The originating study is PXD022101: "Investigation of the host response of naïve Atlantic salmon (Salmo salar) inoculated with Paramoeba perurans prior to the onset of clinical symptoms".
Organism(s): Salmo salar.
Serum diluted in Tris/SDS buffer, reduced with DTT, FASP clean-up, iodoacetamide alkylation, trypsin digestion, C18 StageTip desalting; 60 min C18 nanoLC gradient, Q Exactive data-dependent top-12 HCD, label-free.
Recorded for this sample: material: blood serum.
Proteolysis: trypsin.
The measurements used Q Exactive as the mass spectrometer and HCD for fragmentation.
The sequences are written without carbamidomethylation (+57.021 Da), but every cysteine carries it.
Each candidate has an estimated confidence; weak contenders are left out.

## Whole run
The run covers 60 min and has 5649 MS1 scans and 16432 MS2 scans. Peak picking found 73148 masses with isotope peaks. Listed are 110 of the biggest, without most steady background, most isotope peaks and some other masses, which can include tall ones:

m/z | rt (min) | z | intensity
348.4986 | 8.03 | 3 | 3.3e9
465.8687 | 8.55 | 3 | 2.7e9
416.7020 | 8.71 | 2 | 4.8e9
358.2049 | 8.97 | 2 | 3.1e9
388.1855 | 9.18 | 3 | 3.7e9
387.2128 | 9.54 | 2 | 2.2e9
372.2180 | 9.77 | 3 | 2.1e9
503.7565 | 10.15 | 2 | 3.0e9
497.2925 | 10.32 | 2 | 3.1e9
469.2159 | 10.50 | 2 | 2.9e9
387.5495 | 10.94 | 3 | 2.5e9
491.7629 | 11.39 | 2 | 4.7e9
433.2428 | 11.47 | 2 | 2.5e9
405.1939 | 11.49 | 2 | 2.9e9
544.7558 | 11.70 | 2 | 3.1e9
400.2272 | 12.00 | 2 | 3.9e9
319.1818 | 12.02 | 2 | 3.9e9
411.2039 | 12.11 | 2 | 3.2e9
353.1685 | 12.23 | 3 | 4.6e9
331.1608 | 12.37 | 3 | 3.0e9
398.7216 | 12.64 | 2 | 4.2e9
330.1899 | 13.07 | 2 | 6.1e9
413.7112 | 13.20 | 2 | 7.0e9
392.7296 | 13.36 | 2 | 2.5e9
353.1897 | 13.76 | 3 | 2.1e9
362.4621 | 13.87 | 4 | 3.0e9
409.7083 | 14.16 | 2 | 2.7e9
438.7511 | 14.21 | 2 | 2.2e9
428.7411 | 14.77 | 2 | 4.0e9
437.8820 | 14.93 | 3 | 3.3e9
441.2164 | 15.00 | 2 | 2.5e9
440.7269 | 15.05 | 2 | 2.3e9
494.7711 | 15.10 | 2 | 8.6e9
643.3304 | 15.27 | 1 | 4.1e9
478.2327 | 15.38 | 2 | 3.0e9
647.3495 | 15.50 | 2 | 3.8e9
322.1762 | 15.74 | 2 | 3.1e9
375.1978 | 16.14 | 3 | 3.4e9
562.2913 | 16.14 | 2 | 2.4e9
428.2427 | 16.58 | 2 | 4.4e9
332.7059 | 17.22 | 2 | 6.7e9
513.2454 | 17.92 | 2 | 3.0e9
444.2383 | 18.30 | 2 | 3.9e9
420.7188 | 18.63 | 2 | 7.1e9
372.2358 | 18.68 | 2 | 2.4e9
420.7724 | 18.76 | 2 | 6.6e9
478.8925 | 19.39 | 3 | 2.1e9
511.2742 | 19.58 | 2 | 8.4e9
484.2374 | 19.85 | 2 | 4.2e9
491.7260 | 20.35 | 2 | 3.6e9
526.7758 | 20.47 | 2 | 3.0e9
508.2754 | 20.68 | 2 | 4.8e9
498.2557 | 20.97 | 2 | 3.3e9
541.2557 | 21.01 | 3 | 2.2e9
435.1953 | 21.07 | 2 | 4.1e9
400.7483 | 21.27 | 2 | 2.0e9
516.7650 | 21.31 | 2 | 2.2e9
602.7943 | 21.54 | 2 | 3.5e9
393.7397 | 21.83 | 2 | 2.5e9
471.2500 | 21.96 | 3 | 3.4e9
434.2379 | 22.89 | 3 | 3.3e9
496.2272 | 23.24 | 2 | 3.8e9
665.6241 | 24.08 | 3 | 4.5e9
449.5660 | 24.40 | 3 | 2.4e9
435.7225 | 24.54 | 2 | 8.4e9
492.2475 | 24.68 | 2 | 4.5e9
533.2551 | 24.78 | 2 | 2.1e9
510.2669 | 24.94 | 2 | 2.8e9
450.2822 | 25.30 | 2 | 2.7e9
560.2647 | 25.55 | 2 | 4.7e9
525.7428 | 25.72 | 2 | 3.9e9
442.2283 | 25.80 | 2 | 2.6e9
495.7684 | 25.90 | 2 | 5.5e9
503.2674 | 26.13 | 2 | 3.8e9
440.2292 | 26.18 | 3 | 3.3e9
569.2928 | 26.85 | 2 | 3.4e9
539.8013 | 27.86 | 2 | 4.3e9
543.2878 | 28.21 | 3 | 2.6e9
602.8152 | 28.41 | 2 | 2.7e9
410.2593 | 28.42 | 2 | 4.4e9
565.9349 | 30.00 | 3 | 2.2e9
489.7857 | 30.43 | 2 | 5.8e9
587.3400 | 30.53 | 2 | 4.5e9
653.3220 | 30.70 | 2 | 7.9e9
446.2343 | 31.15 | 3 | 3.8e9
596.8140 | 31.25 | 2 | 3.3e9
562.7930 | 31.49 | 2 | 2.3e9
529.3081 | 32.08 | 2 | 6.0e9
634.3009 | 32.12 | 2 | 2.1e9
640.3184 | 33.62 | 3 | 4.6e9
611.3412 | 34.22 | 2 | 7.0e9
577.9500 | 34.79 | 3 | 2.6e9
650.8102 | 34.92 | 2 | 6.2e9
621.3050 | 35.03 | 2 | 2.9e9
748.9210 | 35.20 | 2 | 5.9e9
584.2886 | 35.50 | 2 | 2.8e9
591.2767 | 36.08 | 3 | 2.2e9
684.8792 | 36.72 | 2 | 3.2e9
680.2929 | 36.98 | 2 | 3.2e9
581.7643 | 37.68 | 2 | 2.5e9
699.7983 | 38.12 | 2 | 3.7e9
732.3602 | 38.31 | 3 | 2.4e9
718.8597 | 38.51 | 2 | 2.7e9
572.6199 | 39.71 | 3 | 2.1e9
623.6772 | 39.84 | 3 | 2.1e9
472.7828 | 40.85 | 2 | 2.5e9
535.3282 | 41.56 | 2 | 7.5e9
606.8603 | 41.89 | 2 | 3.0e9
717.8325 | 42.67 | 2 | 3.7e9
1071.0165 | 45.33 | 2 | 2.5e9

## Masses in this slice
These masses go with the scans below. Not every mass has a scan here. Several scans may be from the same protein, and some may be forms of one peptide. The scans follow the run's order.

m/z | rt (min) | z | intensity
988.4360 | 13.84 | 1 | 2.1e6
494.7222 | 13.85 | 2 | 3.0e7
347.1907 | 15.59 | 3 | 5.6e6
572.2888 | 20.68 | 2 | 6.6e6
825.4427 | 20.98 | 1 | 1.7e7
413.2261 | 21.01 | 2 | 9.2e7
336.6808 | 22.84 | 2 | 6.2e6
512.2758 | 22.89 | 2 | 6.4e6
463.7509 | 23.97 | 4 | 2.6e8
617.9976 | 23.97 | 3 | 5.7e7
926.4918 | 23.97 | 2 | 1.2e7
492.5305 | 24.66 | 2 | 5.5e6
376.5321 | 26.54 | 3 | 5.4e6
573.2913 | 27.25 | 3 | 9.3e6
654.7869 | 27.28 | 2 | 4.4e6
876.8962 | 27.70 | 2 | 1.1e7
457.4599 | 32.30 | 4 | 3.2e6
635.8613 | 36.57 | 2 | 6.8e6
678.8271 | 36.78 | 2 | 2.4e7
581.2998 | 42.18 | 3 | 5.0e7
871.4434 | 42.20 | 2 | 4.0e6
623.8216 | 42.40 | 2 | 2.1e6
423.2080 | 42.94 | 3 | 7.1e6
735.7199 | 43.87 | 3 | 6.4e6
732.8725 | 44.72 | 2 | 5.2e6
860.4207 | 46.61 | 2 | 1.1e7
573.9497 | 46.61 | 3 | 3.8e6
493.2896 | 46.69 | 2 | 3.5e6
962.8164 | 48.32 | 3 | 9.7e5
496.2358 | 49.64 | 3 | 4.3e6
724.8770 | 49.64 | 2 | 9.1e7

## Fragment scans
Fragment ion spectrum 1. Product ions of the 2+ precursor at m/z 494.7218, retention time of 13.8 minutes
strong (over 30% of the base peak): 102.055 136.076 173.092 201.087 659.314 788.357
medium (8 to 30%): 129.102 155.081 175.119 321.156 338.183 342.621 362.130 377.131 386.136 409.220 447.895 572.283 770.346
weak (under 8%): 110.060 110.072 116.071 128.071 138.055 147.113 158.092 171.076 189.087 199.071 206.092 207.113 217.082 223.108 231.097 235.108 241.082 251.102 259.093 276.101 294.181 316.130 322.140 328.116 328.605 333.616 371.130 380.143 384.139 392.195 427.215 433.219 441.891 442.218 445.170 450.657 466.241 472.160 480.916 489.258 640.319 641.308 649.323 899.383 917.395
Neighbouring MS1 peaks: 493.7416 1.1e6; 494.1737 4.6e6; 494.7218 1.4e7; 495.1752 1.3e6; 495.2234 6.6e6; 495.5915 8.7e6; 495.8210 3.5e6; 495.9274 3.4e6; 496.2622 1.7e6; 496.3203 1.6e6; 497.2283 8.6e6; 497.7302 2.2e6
Matched peaks:
175.119: y1 +R
338.183: y2 +Y
409.220: y3 +A
572.283: y4 +Y
659.314: y5 +S
788.357: y6 +E
917.395: y7 +E
201.087: b2 +AE
158.092: y1-NH3
321.156: y2-NH3
392.195: y3-NH3
641.308: y5-H2O
770.346: y6-H2O
899.383: y7-H2O
173.092: a2
189.087: internal ES-CO
199.071: internal ES-H2O
207.113: internal YA-CO
217.082: internal ES
223.108: internal SY-CO
231.097: internal EE-CO
235.108: internal YA
241.082: internal EE-H2O
251.102: internal SY
259.093: internal EE
322.140: internal SYA
380.143: internal ESY
102.055: immonium E
136.076: immonium Y
Proposed sequence: AEESYAYR - 0.99

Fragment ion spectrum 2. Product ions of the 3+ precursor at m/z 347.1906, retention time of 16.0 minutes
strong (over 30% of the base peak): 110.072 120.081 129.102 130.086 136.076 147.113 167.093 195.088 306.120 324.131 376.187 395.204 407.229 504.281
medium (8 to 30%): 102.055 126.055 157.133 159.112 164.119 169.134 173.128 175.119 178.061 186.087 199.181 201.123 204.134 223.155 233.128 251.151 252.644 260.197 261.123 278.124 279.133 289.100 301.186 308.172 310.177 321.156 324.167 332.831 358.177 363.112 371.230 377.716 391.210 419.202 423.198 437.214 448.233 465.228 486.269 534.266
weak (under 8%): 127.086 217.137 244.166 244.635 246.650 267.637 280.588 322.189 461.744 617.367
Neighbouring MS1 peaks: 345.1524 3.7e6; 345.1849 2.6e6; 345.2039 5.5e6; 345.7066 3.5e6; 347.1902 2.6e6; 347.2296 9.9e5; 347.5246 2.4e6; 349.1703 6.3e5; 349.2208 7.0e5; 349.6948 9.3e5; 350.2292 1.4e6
Matched peaks:
147.113: y1 +K
310.177: y2 +Y
407.229: y3 +P
504.281: y4 +P
252.644: y4++
617.367: y5 +I
377.716: y6++ +H
423.198: b4
129.102: y1-H2O
130.086: y1-NH3
486.269: y4-H2O
461.744: y8-H2O++
201.123: a2
395.204: a4
306.120: internal EGH-H2O
308.172: internal GHI
324.131: internal EGH
358.177: internal PPY
437.214: internal EGHI
102.055: immonium E
110.072: immonium H
136.076: immonium Y
Proposed sequence: VEGHIPPYK - 0.99

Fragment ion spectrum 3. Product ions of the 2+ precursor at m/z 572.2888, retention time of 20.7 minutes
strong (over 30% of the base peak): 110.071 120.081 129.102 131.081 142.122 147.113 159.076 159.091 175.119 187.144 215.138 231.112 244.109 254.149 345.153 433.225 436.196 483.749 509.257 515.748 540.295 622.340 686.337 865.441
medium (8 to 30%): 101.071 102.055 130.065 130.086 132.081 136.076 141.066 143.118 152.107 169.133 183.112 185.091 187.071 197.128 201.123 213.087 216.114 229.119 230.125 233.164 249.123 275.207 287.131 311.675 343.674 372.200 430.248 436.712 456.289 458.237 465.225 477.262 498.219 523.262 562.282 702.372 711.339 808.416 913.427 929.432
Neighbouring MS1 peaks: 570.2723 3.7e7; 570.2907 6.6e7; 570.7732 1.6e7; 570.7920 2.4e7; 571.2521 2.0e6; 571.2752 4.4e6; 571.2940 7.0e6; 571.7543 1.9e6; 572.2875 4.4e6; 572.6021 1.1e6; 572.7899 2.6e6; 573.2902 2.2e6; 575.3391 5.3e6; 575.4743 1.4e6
Matched peaks:
175.119: y1 +R
436.196: y3 +NM[+15.9949]
287.131: y4++ +H
686.337: y5 +L
343.674: y5++
436.712: y6++ +W
929.432: y7 +G
465.225: y7++
515.748: y8++ +T
215.138: b2 +LT
458.237: b4 +GW
372.200: y3-CH4SO
509.257: y4-CH4SO
622.340: y5-CH4SO
311.675: y5-CH4SO++
808.416: y6-CH4SO
865.441: y7-CH4SO
433.225: y7-CH4SO++
483.749: y8-CH4SO++
197.128: b2-H2O
254.149: b3-H2O
187.144: a2
345.153: internal TGW
110.071: immonium H
159.091: immonium W
Proposed sequence: LTGWLHNM[+15.9949]R - 0.99

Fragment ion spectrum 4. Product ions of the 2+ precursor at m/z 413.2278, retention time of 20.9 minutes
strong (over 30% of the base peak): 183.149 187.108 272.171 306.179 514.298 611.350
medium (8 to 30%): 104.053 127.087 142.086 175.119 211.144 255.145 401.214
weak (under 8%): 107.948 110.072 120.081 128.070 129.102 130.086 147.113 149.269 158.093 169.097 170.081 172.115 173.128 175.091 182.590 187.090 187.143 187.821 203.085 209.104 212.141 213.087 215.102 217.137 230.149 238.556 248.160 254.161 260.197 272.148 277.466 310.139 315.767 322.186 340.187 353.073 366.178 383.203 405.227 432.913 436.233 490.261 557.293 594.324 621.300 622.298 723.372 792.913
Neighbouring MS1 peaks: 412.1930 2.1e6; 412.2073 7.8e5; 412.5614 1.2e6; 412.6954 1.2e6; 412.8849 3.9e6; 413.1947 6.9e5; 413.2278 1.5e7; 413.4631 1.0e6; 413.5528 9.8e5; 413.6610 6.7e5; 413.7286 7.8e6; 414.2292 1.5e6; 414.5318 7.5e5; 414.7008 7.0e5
Matched peaks:
175.119: y1 +R
272.171: y2 +P
401.214: y3 +E
514.298: y4 +L
611.350: y5 +P
306.179: y5++
215.102: b2 +DV
158.093: y1-NH3
254.161: y2-H2O
255.145: y2-NH3
383.203: y3-H2O
594.324: y5-NH3
187.108: a2
183.149: internal PL-CO
211.144: internal PL
340.187: internal PLE
Proposed sequence: DVPLEPR - 0.99

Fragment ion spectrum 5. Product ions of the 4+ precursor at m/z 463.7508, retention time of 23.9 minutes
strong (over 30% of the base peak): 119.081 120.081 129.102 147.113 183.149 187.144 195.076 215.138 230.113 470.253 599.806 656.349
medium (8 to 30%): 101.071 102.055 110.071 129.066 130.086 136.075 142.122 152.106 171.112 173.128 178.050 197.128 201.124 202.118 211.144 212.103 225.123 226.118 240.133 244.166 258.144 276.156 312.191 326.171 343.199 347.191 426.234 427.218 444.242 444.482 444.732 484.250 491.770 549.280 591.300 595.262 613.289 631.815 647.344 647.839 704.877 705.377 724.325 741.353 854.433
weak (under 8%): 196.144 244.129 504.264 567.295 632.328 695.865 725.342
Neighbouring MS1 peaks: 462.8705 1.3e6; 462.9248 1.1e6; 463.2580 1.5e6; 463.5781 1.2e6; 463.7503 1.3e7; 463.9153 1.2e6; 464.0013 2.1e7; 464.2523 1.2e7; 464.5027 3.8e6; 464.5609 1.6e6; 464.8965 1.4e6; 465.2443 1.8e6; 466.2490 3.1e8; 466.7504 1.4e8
Matched peaks:
147.113: y1 +K
276.156: y2 +E
347.191: y3 +A
484.250: y4 +H
613.289: y5 +E
741.353: y6 +Q
854.433: y7 +I
491.770: y8++ +K
549.280: y9++ +D
599.806: y10++ +T
656.349: y11++ +L
704.877: y12++ +P
470.253: y12+++
230.113: b2 +TQ
343.199: b3 +I
444.242: b4 +T
129.102: y1-H2O
130.086: y1-NH3
258.144: y2-H2O
724.325: y6-NH3
591.300: y10-NH3++
647.344: y11-H2O++
647.839: y11-NH3++
695.865: y12-H2O++
212.103: b2-H2O
326.171: b3-NH3
426.234: b4-H2O
427.218: b4-NH3
202.118: a2
183.149: internal PL-CO
187.144: internal IT-CO
197.128: internal IT-H2O
211.144: internal PL
215.138: internal IT
244.129: internal DK
312.191: internal ITP
101.071: immonium Q
102.055: immonium E
110.071: immonium H
705.377: y12++ 13C
Proposed sequence: TQITPLTDKIQEHAEK - 0.99

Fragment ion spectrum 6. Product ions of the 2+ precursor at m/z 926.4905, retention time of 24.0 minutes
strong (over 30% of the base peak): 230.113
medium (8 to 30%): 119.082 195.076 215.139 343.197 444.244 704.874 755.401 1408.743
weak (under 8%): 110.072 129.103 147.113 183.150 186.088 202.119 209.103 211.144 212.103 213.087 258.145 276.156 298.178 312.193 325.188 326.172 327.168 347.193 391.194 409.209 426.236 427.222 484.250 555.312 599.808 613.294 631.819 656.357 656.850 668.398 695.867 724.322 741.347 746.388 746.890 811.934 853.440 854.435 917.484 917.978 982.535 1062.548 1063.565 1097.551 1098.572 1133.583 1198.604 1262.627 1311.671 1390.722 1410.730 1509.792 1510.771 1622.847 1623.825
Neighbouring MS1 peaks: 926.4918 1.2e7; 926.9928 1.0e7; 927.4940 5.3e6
The same neutral mass as scan 5, in a different charge state and at about the same time. Shared peaks include scan 5's y3, y4, y5, y6, y7, y10++, y11++ and y12++.
Matched peaks:
147.113: y1 +K
276.156: y2 +E
347.193: y3 +A
484.250: y4 +H
613.294: y5 +E
741.347: y6 +Q
854.435: y7 +I
982.535: y8 +K
1097.551: y9 +D
1198.604: y10 +T
599.808: y10++
1311.671: y11 +L
656.357: y11++
1408.743: y12 +P
704.874: y12++
1509.792: y13 +T
755.401: y13++
811.934: y14++ +I
230.113: b2 +TQ
343.197: b3 +I
444.244: b4 +T
853.440: b15++
129.103: y1-H2O
258.145: y2-H2O
724.322: y6-NH3
1390.722: y12-H2O
695.867: y12-H2O++
746.388: y13-H2O++
746.890: y13-NH3++
212.103: b2-H2O
213.087: b2-NH3
325.188: b3-H2O
326.172: b3-NH3
426.236: b4-H2O
427.222: b4-NH3
202.119: a2
917.484: precursor-H2O++
917.978: precursor-NH3++
183.150: internal PL-CO
209.103: internal HA
211.144: internal PL
215.139: internal IT
312.193: internal ITP
555.312: internal PLTDK
668.398: internal PLTDKI
110.072: immonium H
Proposed sequence: TQITPLTDKIQEHAEK - 0.99

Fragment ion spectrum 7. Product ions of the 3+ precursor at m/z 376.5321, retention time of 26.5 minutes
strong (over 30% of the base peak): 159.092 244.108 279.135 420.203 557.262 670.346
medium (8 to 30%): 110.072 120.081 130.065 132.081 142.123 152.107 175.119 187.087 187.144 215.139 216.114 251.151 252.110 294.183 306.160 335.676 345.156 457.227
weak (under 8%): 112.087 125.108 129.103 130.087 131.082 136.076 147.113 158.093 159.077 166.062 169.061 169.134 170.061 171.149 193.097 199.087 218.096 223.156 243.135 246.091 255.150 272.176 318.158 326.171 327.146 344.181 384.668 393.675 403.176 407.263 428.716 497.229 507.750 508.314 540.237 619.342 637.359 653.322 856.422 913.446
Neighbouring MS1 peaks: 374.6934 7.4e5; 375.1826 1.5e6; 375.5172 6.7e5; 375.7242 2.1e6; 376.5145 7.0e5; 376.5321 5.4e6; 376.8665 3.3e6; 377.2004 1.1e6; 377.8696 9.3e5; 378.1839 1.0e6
Against scan 3, the neutral mass is about 15.99 Da lighter. Shared peaks include scan 3's b2 and y1. Moved by the same mass, divided by the ion's charge: scan 3's y3 to 420.203, y4++ to 279.135, y5 to 670.346, y5++ to 335.676, y6++ to 428.716.
Matched peaks:
175.119: y1 +R
306.160: y2 +M
420.203: y3 +N
557.262: y4 +H
279.135: y4++
670.346: y5 +L
335.676: y5++
856.422: y6 +W
428.716: y6++
913.446: y7 +G
457.227: y7++
507.750: y8++ +T
215.139: b2 +LT
158.093: y1-NH3
403.176: y3-NH3
540.237: y4-NH3
653.322: y5-NH3
187.144: a2
131.082: internal TG-CO
159.077: internal TG
216.114: internal GW-CO
218.096: internal NM-CO
223.156: internal LH-CO
244.108: internal GW
246.091: internal NM
251.151: internal LH
252.110: internal HN
327.146: internal TGW-H2O
345.156: internal TGW
110.072: immonium H
112.087: immonium R-NH3
159.092: immonium W
Proposed sequence: LTGWLHNMR - 0.99

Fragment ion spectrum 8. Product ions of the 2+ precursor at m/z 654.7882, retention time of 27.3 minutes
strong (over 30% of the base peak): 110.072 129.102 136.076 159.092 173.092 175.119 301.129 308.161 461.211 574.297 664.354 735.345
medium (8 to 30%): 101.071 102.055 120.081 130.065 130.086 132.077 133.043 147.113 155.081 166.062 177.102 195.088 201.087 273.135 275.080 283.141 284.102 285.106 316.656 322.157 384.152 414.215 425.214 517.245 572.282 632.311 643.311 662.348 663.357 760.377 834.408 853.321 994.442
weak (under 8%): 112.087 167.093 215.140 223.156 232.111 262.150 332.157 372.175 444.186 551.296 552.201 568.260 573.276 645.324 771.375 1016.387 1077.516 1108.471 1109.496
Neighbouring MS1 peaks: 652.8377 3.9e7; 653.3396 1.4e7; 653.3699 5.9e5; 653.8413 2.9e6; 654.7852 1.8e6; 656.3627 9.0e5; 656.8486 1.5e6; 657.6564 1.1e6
Matched peaks:
175.119: y1 +R
262.150: y2 +S
425.214: y3 +Y
572.282: y4 +F
735.345: y5 +Y
834.408: y6 +V
994.442: y7 +C
201.087: b2 +AE
173.092: a2
102.055: immonium E
112.087: immonium R-NH3
120.081: immonium F
133.043: immonium C(cam)
136.076: immonium Y
Proposed sequence: AENCVYFYSR - 0.99

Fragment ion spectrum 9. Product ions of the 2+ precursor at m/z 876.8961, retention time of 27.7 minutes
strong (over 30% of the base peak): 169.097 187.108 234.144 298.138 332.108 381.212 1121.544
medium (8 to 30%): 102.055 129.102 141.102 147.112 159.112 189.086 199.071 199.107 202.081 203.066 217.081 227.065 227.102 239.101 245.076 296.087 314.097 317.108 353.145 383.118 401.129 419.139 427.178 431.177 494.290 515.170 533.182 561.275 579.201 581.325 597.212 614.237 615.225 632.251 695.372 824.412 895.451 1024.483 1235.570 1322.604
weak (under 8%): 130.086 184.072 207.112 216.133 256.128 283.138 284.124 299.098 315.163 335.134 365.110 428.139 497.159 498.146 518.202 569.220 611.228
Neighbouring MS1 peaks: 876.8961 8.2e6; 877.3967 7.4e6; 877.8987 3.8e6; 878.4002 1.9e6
Matched peaks:
147.112: y1 +K
234.144: y2 +S
381.212: y3 +F
494.290: y4 +L
581.325: y5 +S
695.372: y6 +N
824.412: y7 +E
895.451: y8 +A
1024.483: y9 +E
1121.544: y10 +P
561.275: y10++
1235.570: y11 +N
1322.604: y12 +S
187.108: b2 +VS
431.177: b4 +ED
518.202: b5 +S
632.251: b6 +N
129.102: y1-H2O
130.086: y1-NH3
216.133: y2-H2O
169.097: b2-H2O
298.138: b3-H2O
614.237: b6-H2O
615.225: b6-NH3
159.112: a2
184.072: internal SN-H2O
189.086: internal SE-CO
199.071: internal SE-H2O
199.107: internal PE-CO
202.081: internal SN
203.066: internal DS
217.081: internal SE
227.065: internal ED-H2O
227.102: internal PE
245.076: internal ED
299.098: internal DSN-H2O
314.097: internal SED-H2O
315.163: internal NSL
317.108: internal DSN
332.108: internal SED
419.139: internal SEDS
427.178: internal PEAE
102.055: immonium E
Proposed sequence: VSEDSNPEAENSLFSK - 0.99

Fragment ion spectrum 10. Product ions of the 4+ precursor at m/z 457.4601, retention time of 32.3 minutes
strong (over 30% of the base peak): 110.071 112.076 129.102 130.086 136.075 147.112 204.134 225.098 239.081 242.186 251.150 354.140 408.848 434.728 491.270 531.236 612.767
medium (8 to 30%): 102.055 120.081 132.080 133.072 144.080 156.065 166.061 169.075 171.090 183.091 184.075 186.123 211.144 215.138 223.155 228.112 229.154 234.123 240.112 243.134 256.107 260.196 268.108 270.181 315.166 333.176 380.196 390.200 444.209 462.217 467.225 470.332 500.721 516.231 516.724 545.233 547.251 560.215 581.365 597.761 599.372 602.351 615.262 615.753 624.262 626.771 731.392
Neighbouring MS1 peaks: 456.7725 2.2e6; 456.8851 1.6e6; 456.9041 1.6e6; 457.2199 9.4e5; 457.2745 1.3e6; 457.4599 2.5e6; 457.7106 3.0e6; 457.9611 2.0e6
Matched peaks: no ion series assigned
Proposed sequence: unidentified

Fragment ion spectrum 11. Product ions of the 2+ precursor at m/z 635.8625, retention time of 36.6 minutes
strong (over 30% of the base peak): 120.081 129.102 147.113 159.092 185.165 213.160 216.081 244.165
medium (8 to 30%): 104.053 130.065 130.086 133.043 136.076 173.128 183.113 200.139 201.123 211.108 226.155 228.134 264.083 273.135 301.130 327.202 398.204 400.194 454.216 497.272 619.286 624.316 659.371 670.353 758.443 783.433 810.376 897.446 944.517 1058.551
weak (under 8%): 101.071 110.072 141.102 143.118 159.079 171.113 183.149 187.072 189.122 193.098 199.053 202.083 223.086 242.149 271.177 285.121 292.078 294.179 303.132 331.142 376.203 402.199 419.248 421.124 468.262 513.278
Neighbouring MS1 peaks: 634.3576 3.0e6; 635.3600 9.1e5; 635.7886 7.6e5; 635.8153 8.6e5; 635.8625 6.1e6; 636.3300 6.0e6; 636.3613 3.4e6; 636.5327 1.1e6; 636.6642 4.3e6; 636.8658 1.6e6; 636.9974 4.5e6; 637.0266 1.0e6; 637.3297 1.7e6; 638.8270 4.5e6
Matched peaks:
147.113: y1 +K
244.165: y2 +P
659.371: y6
758.443: y7 +V
944.517: y8 +W
1058.551: y9 +N
213.160: b2 +VL
327.202: b3 +N
513.278: b4 +W
129.102: y1-H2O
130.086: y1-NH3
226.155: y2-H2O
897.446: b8-NH3
185.165: a2
202.083: internal SN
228.134: internal LN
273.135: internal NW-CO
285.121: internal SNT-H2O
301.130: internal NW
303.132: internal SNT
400.194: internal NWV
402.199: internal VSNT
159.092: immonium W
Proposed sequence: VLNWVSNTIPK - 0.99
Likely also present: KAAINDGINLSGEGLCFK (3+), giving b2 200.139, b3 271.177, y2 294.179, y5 624.316, b7 670.353, b8 783.433, y7 810.376

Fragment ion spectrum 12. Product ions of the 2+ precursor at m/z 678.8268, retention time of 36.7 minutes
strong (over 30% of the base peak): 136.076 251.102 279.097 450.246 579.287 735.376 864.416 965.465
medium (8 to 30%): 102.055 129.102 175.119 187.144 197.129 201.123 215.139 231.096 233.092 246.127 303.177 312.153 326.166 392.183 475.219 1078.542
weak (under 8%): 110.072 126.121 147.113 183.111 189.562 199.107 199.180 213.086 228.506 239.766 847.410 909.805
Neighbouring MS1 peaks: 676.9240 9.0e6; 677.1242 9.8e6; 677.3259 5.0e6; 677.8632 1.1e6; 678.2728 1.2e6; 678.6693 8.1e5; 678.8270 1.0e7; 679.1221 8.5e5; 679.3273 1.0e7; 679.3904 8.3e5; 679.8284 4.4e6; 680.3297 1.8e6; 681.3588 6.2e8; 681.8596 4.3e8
Matched peaks:
175.119: y1 +R
303.177: y3 +GA
450.246: y4 +F
579.287: y5 +E
735.376: y7 +GV
864.416: y8 +E
965.465: y9 +T
1078.542: y10 +L
279.097: b2 +YD
392.183: b3 +L
475.219: b4-H2O
251.102: a2
187.144: internal LT-CO
197.129: internal LT-H2O
213.086: internal TE-H2O
215.139: internal LT
231.096: internal TE
102.055: immonium E
136.076: immonium Y
Proposed sequence: YDLTEGVEFGAR - 0.99

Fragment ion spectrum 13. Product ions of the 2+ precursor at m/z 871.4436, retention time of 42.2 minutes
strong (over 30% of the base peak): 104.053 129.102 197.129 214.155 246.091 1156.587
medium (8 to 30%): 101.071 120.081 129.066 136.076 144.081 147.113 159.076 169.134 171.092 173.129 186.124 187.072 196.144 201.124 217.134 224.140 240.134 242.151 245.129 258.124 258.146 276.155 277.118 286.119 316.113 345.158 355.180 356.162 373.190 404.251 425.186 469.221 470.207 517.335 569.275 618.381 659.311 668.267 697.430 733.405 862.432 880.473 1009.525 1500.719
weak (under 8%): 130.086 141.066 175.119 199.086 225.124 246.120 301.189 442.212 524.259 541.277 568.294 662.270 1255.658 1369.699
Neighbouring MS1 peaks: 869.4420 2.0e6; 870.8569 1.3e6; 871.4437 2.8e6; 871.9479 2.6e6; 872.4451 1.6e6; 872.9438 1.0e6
Matched peaks:
147.113: y1 +K
276.155: y2 +E
404.251: y3 +K
517.335: y4 +I
618.381: y5 +T
733.405: y6 +D
880.473: y7 +F
1009.525: y8 +E
1156.587: y9 +F
1255.658: y10 +V
1369.699: y11 +N
242.151: b2 +QI
373.190: b3 +M
129.102: y1-H2O
130.086: y1-NH3
258.146: y2-H2O
224.140: b2-H2O
225.124: b2-NH3
355.180: b3-H2O
356.162: b3-NH3
469.221: b4-H2O
470.207: b4-NH3
568.294: b5-H2O
569.275: b5-NH3
101.071: a1
214.155: a2
862.432: precursor-H2O++
245.129: internal IM
246.091: internal MN
277.118: internal FE
345.158: internal MNV
104.053: immonium M
120.081: immonium F
Proposed sequence: QIMNVFEFDTIKEK - 0.99

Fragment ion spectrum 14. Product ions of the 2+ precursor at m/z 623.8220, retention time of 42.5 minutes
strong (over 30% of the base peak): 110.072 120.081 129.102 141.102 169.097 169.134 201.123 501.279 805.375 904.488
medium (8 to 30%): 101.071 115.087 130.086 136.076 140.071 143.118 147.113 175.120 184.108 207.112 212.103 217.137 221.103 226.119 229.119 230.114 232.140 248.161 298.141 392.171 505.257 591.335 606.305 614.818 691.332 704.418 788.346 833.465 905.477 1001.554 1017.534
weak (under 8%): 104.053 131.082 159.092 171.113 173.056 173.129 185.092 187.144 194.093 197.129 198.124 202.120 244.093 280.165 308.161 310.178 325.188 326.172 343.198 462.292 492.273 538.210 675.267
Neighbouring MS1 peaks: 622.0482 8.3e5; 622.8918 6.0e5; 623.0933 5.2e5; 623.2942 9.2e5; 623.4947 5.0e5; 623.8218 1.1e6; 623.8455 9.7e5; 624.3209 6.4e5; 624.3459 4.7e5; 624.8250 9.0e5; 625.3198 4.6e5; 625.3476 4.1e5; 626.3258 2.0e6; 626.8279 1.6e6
Matched peaks:
175.120: y1 +R
232.140: y2 +G
392.171: y3 +C
505.257: y4 +L
691.332: y5 +W
805.375: y6 +N
1017.534: y8 +LV
230.114: b2 +QT
343.198: b3 +L
788.346: y6-NH3
212.103: b2-H2O
325.188: b3-H2O
326.172: b3-NH3
101.071: a1
202.120: a2
614.818: precursor-H2O++
159.092: immonium W
Proposed sequence: QTLVNWLCGR - 0.99

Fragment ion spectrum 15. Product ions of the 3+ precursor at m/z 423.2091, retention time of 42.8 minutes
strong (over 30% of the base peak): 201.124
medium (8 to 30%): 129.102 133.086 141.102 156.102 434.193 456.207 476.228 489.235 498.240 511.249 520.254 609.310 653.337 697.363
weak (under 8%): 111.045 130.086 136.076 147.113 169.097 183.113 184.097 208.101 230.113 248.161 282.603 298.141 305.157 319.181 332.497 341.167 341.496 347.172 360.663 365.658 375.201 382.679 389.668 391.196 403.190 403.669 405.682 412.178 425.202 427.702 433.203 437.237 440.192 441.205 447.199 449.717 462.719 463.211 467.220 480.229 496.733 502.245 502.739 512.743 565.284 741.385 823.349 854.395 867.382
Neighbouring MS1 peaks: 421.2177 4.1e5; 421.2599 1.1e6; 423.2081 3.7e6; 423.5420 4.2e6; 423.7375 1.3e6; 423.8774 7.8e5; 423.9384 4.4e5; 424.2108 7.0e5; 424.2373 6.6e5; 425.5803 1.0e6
Matched peaks:
147.113: y1 +K
248.161: y2 +T
520.254: y9++
347.172: y9+++
129.102: y1-H2O
130.086: y1-NH3
854.395: y7-NH3
427.702: y7-NH3++
462.719: y8-H2O++
463.211: y8-NH3++
511.249: y9-H2O++
201.124: a2
Proposed sequence: DIPAEIETLTK with a calcium ion in place of two protons (+37.947 Da) (unlocalised) - 0.25 or something else - 0.75

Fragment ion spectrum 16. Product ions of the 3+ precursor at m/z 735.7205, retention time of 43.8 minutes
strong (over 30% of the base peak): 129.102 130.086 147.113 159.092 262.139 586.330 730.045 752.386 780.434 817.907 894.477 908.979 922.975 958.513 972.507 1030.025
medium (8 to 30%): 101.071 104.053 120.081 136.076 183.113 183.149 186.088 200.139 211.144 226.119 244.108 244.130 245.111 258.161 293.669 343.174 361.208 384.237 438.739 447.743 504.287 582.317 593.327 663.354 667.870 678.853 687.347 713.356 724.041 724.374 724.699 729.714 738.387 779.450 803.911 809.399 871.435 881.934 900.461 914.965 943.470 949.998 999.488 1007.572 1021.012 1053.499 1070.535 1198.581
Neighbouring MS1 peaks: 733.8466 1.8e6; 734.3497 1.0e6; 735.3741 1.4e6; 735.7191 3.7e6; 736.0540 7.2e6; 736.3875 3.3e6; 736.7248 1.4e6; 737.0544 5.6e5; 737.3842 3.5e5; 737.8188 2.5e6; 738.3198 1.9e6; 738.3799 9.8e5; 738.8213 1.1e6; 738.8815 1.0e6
Matched peaks: no ion series assigned
Proposed sequence: not identified

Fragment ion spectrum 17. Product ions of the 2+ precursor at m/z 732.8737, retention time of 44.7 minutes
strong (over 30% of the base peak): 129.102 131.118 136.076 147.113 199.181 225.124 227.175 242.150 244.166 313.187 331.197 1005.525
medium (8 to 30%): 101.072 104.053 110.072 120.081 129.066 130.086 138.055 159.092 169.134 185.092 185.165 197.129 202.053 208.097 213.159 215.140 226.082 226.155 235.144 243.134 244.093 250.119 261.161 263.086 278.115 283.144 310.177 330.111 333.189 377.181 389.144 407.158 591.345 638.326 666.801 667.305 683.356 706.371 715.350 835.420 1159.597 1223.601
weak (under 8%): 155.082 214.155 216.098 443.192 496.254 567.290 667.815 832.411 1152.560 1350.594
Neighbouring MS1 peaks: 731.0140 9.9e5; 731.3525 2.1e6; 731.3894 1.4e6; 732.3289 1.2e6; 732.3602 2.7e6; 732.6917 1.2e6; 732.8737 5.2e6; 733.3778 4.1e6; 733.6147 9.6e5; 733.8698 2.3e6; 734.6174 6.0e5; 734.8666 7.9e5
Matched peaks:
147.113: y1 +K
244.166: y2 +P
331.197: y3 +S
591.345: y5 +LF
706.371: y6 +D
835.420: y7 +E
1005.525: y9 +GL
1152.560: y10 +M[+15.9949]
1223.601: y11 +A
242.150: b2 +LQ
313.187: b3 +A
129.102: y1-H2O
130.086: y1-NH3
226.155: y2-H2O
1159.597: y11-CH4SO
667.815: y12-NH3++
225.124: b2-NH3
443.192: b4-NH3
214.155: a2
101.072: immonium Q
104.053: immonium M
120.081: immonium F
Proposed sequence: LQAM[+15.9949]GLEDLFSPK - 0.99
Likely also present: LLENYVIEQCTGHAAWYK (3+), giving b2 227.175, y2 310.177, y3 496.254, y4 567.290, y5 638.326, y7 832.411, y11 1350.594

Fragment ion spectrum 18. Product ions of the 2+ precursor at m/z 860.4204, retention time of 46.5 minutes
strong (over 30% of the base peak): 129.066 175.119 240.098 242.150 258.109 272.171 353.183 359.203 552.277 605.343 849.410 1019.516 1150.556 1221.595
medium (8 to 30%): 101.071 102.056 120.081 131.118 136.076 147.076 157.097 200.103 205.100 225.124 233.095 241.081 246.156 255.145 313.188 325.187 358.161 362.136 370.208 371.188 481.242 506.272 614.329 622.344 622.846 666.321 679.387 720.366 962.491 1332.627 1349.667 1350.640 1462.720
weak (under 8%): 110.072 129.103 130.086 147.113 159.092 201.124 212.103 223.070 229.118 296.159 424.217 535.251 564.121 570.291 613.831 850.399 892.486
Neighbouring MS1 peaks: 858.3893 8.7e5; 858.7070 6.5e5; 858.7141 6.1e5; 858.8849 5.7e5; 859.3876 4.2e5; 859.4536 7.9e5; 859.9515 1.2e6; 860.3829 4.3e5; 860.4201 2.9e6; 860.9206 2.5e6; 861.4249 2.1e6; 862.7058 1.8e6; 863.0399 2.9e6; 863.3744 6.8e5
Matched peaks:
175.119: y1 +R
272.171: y2 +P
359.203: y3 +S
506.272: y4 +F
605.343: y5 +V
720.366: y6 +D
849.410: y7 +E
962.491: y8 +L
1019.516: y9 +G
1150.556: y10 +M
1221.595: y11 +A
258.109: b2 +EQ
371.188: b3 +L
570.291: b5 +QA
255.145: y2-NH3
1332.627: y12-NH3
666.321: y12-H2O++
240.098: b2-H2O
241.081: b2-NH3
353.183: b3-H2O
481.242: b4-H2O
552.277: b5-H2O
102.056: a1
200.103: internal QA
242.150: internal QL
313.188: internal LQA
358.161: internal LED
370.208: internal QLQ
101.071: immonium Q
120.081: immonium F
Proposed sequence: EQLQAMGLEDVFSPR - 0.99

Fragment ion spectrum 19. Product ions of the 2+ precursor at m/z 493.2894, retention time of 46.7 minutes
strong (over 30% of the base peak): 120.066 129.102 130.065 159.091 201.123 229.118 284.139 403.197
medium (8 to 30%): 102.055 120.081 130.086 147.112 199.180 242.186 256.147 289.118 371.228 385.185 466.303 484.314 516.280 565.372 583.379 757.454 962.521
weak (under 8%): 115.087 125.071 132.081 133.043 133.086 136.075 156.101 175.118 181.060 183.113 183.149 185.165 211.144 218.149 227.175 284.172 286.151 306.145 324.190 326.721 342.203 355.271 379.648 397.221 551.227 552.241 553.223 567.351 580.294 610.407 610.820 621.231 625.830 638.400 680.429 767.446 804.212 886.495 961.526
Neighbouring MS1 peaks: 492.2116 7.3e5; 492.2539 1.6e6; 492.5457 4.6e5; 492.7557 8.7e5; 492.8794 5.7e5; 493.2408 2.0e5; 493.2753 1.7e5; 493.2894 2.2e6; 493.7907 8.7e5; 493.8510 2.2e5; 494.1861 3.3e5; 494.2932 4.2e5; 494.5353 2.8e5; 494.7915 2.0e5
Matched peaks:
120.066: y1 +T
306.145: y2 +W
403.197: y3 +P
516.280: y4 +L
757.454: y6 +LK
886.495: y7 +E
229.118: b2 +VE
342.203: b3 +L
583.379: b5 +KL
680.429: b6 +P
102.055: y1-H2O
385.185: y3-H2O
324.190: b3-H2O
565.372: b5-H2O
201.123: a2
183.149: internal LP-CO
211.144: internal LP
242.186: internal LK
284.139: internal PW
355.271: internal LKL
371.228: internal ELK
397.221: internal LPW
484.314: internal ELKL
159.091: immonium W
Proposed sequence: VELKLPWT - 0.99

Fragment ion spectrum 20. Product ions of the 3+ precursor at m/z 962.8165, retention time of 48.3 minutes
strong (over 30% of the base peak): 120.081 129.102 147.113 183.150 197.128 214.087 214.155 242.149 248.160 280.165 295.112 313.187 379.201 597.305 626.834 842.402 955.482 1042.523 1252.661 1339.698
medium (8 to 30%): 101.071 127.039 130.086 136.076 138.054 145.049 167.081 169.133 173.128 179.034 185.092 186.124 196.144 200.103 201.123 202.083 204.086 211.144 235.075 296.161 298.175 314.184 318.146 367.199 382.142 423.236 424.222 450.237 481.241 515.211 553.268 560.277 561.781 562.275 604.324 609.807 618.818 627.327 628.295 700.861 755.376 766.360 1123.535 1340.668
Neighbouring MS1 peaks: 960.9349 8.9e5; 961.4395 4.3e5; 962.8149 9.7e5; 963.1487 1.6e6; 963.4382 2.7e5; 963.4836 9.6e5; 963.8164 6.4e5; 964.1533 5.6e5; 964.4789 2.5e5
Matched peaks:
147.113: y1 +K
248.160: y2 +T
379.201: y3 +M
450.237: y4 +A
597.305: y5 +F
755.376: y7 +SA
842.402: y8 +S
955.482: y9 +I
1042.523: y10 +S
1252.661: y12 +PI
626.834: y12++
1339.698: y13 +S
242.149: b2 +QL
313.187: b3 +A
627.327: b12++
700.861: b13++ +F
129.102: y1-H2O
130.086: y1-NH3
296.161: b3-NH3
423.236: b4-H2O
424.222: b4-NH3
481.241: b5-NH3
1123.535: b11-NH3
561.781: b11-H2O++
562.275: b11-NH3++
618.818: b12-NH3++
101.071: a1
214.155: a2
167.081: internal PS-H2O
173.128: internal IS-CO
183.150: internal PI-CO
185.092: internal PS
186.124: internal GK
200.103: internal AQ
201.123: internal IS
202.083: internal SN
211.144: internal PI
235.075: internal M[+15.9949]S
280.165: internal SPI-H2O
295.112: internal FM[+15.9949]
298.175: internal SPI
314.184: internal QGK
382.142: internal FM[+15.9949]S
515.211: internal PSESN
628.295: internal PSESNI
120.081: immonium F
Proposed sequence: QLAQGKPSESNIFM[+15.9949]SPISISSAFAMTK - 0.99

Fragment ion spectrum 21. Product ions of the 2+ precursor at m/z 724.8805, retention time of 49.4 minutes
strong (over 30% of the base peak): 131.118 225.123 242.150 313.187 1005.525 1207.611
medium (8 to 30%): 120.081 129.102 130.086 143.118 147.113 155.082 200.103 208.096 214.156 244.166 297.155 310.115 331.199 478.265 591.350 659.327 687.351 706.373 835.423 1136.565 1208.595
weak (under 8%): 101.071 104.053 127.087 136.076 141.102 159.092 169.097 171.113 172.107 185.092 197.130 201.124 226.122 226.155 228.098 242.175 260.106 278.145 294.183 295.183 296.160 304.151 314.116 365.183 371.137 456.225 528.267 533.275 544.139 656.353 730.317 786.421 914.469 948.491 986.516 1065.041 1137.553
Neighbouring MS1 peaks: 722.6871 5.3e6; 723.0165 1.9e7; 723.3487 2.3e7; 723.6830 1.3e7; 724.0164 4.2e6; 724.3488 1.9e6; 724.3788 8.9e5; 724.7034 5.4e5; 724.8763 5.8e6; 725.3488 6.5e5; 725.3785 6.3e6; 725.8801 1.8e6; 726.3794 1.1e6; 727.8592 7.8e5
Against scan 17, this peptide measures about 15.99 Da lighter. Shared peaks include that scan's b3, y1, y2, y3, y5, y6, y7 and y9. Moved by the same mass: that scan's y10 to 1136.565, y11 to 1207.611.
Matched peaks:
147.113: y1 +K
244.166: y2 +P
331.199: y3 +S
478.265: y4 +F
591.350: y5 +L
706.373: y6 +D
835.423: y7 +E
948.491: y8 +L
1005.525: y9 +G
1136.565: y10 +M
1207.611: y11 +A
242.150: b2 +LQ
313.187: b3 +A
129.102: y1-H2O
130.086: y1-NH3
226.155: y2-H2O
659.327: y12-H2O++
225.123: b2-NH3
296.160: b3-NH3
214.156: a2
143.118: internal GL-CO
171.113: internal GL
172.107: internal QA-CO
185.092: internal SP
200.103: internal QA
260.106: internal AMG
101.071: immonium Q
104.053: immonium M
120.081: immonium F
Proposed sequence: LQAMGLEDLFSPK - 0.90

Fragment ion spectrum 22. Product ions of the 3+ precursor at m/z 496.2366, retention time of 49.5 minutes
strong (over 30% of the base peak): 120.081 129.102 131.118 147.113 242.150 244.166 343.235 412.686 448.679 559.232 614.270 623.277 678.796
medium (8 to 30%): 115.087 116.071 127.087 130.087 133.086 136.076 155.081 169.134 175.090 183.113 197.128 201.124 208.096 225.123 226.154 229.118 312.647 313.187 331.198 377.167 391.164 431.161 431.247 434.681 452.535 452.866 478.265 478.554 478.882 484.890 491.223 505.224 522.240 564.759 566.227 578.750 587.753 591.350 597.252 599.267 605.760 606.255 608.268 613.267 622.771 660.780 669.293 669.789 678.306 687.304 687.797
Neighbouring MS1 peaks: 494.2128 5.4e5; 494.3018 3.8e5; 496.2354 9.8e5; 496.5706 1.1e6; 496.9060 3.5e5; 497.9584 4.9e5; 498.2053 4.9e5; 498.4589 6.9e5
Compared with scan 21, the neutral mass is about 37.94 Da heavier. Recurring here: scan 21's b2, b3, y1, y2, y3, y4 and y5.
Matched peaks:
147.113: y1 +K
244.166: y2 +P
331.198: y3 +S
478.265: y4 +F
591.350: y5 +L
522.240: y9++
623.277: y11++ +AM
687.304: y12++ +Q
242.150: b2 +LQ
313.187: b3 +A
129.102: y1-H2O
130.087: y1-NH3
226.154: y2-H2O
578.750: y10-H2O++
614.270: y11-H2O++
678.306: y12-H2O++
678.796: y12-NH3++
225.123: b2-NH3
120.081: immonium F
Proposed sequence: LQAMGLEDLFSPK + a calcium ion in place of two protons (+37.947 Da) (site open) - 0.90

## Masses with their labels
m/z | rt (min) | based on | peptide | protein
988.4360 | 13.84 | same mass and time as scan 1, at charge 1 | AEESYAYR | C4b-binding protein alpha chain-like isoform X1 (A0ABM3FA09)
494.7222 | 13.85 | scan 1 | AEESYAYR | C4b-binding protein alpha chain-like isoform X1 (A0ABM3FA09)
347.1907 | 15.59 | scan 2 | VEGHIPPYK | C4b-binding protein alpha chain-like isoform X1 (A0ABM3FA09)
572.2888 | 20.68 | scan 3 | LTGWLHNM[+15.9949]R | antithrombin
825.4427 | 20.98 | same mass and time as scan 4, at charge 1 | DVPLEPR | antithrombin
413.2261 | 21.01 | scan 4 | DVPLEPR | antithrombin
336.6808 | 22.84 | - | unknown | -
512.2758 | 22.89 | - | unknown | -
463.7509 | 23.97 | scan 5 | TQITPLTDKIQEHAEK | AFP4
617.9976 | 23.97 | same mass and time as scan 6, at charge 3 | TQITPLTDKIQEHAEK | AFP4
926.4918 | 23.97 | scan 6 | TQITPLTDKIQEHAEK | AFP4
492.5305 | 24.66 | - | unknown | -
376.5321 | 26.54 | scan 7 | LTGWLHNMR | antithrombin
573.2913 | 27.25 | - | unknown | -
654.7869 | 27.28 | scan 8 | AENCVYFYSR | C-type lectin domain family 4 member M isoform X1 (A0ABM3EGV6)
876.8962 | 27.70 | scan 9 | VSEDSNPEAENSLFSK | C4b-binding protein alpha chain-like isoform X1 (A0ABM3FA09)
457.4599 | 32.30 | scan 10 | unknown | -
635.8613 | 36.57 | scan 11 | VLNWVSNTIPK | C4b-binding protein alpha chain-like isoform X1 (A0ABM3FA09)
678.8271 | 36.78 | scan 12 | YDLTEGVEFGAR | C4b-binding protein alpha chain-like isoform X1 (A0ABM3FA09)
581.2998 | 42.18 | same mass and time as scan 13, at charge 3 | QIMNVFEFDTIKEK | antithrombin
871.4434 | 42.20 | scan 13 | QIMNVFEFDTIKEK | antithrombin
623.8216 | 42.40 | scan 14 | QTLVNWLCGR | C-type lectin domain family 4 member M isoform X1 (A0ABM3EGV6)
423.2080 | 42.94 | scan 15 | DIPAEIETLTK, carrying a calcium ion in place of two protons (+37.947 Da) at an undetermined site (only a guess) | AFP4, if the peptide is right
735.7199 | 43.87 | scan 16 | unknown | -
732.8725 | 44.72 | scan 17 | LQAM[+15.9949]GLEDLFSPK | antithrombin
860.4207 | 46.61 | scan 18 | EQLQAMGLEDVFSPR | a variant or close relative of antithrombin
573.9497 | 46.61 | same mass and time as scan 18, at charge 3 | EQLQAMGLEDVFSPR | a variant or close relative of antithrombin
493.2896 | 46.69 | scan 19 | VELKLPWT | C4b-binding protein alpha chain-like isoform X1 (A0ABM3FA09)
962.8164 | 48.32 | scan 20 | QLAQGKPSESNIFM[+15.9949]SPISISSAFAMTK | antithrombin
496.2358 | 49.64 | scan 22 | LQAMGLEDLFSPK, carrying a calcium ion in place of two protons (+37.947 Da) at an undetermined site | antithrombin
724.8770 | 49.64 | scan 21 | LQAMGLEDLFSPK | antithrombin

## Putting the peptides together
- Scans 1, 2, 9, 11, 12 and 19: 6 peptides of C4b-binding protein alpha chain-like isoform X1 (LOC106612146, A0ABM3FA09). These scans cover residues 102-113, 164-171, 221-229, 267-282 and 294-312 of its 313 residues.
- Scans 3, 4, 7, 13, 17, 18, 20, 21 and 22: 6 peptides of Antithrombin-III (antithrombin, Q9PTA8) or of its close relatives.
- Scans 8 and 14: 2 peptides of C-type lectin domain family 4 member M isoform X1 (LOC123741583, A0ABM3EGV6). These scans cover residues 343-352 and 392-401 of its 423 residues.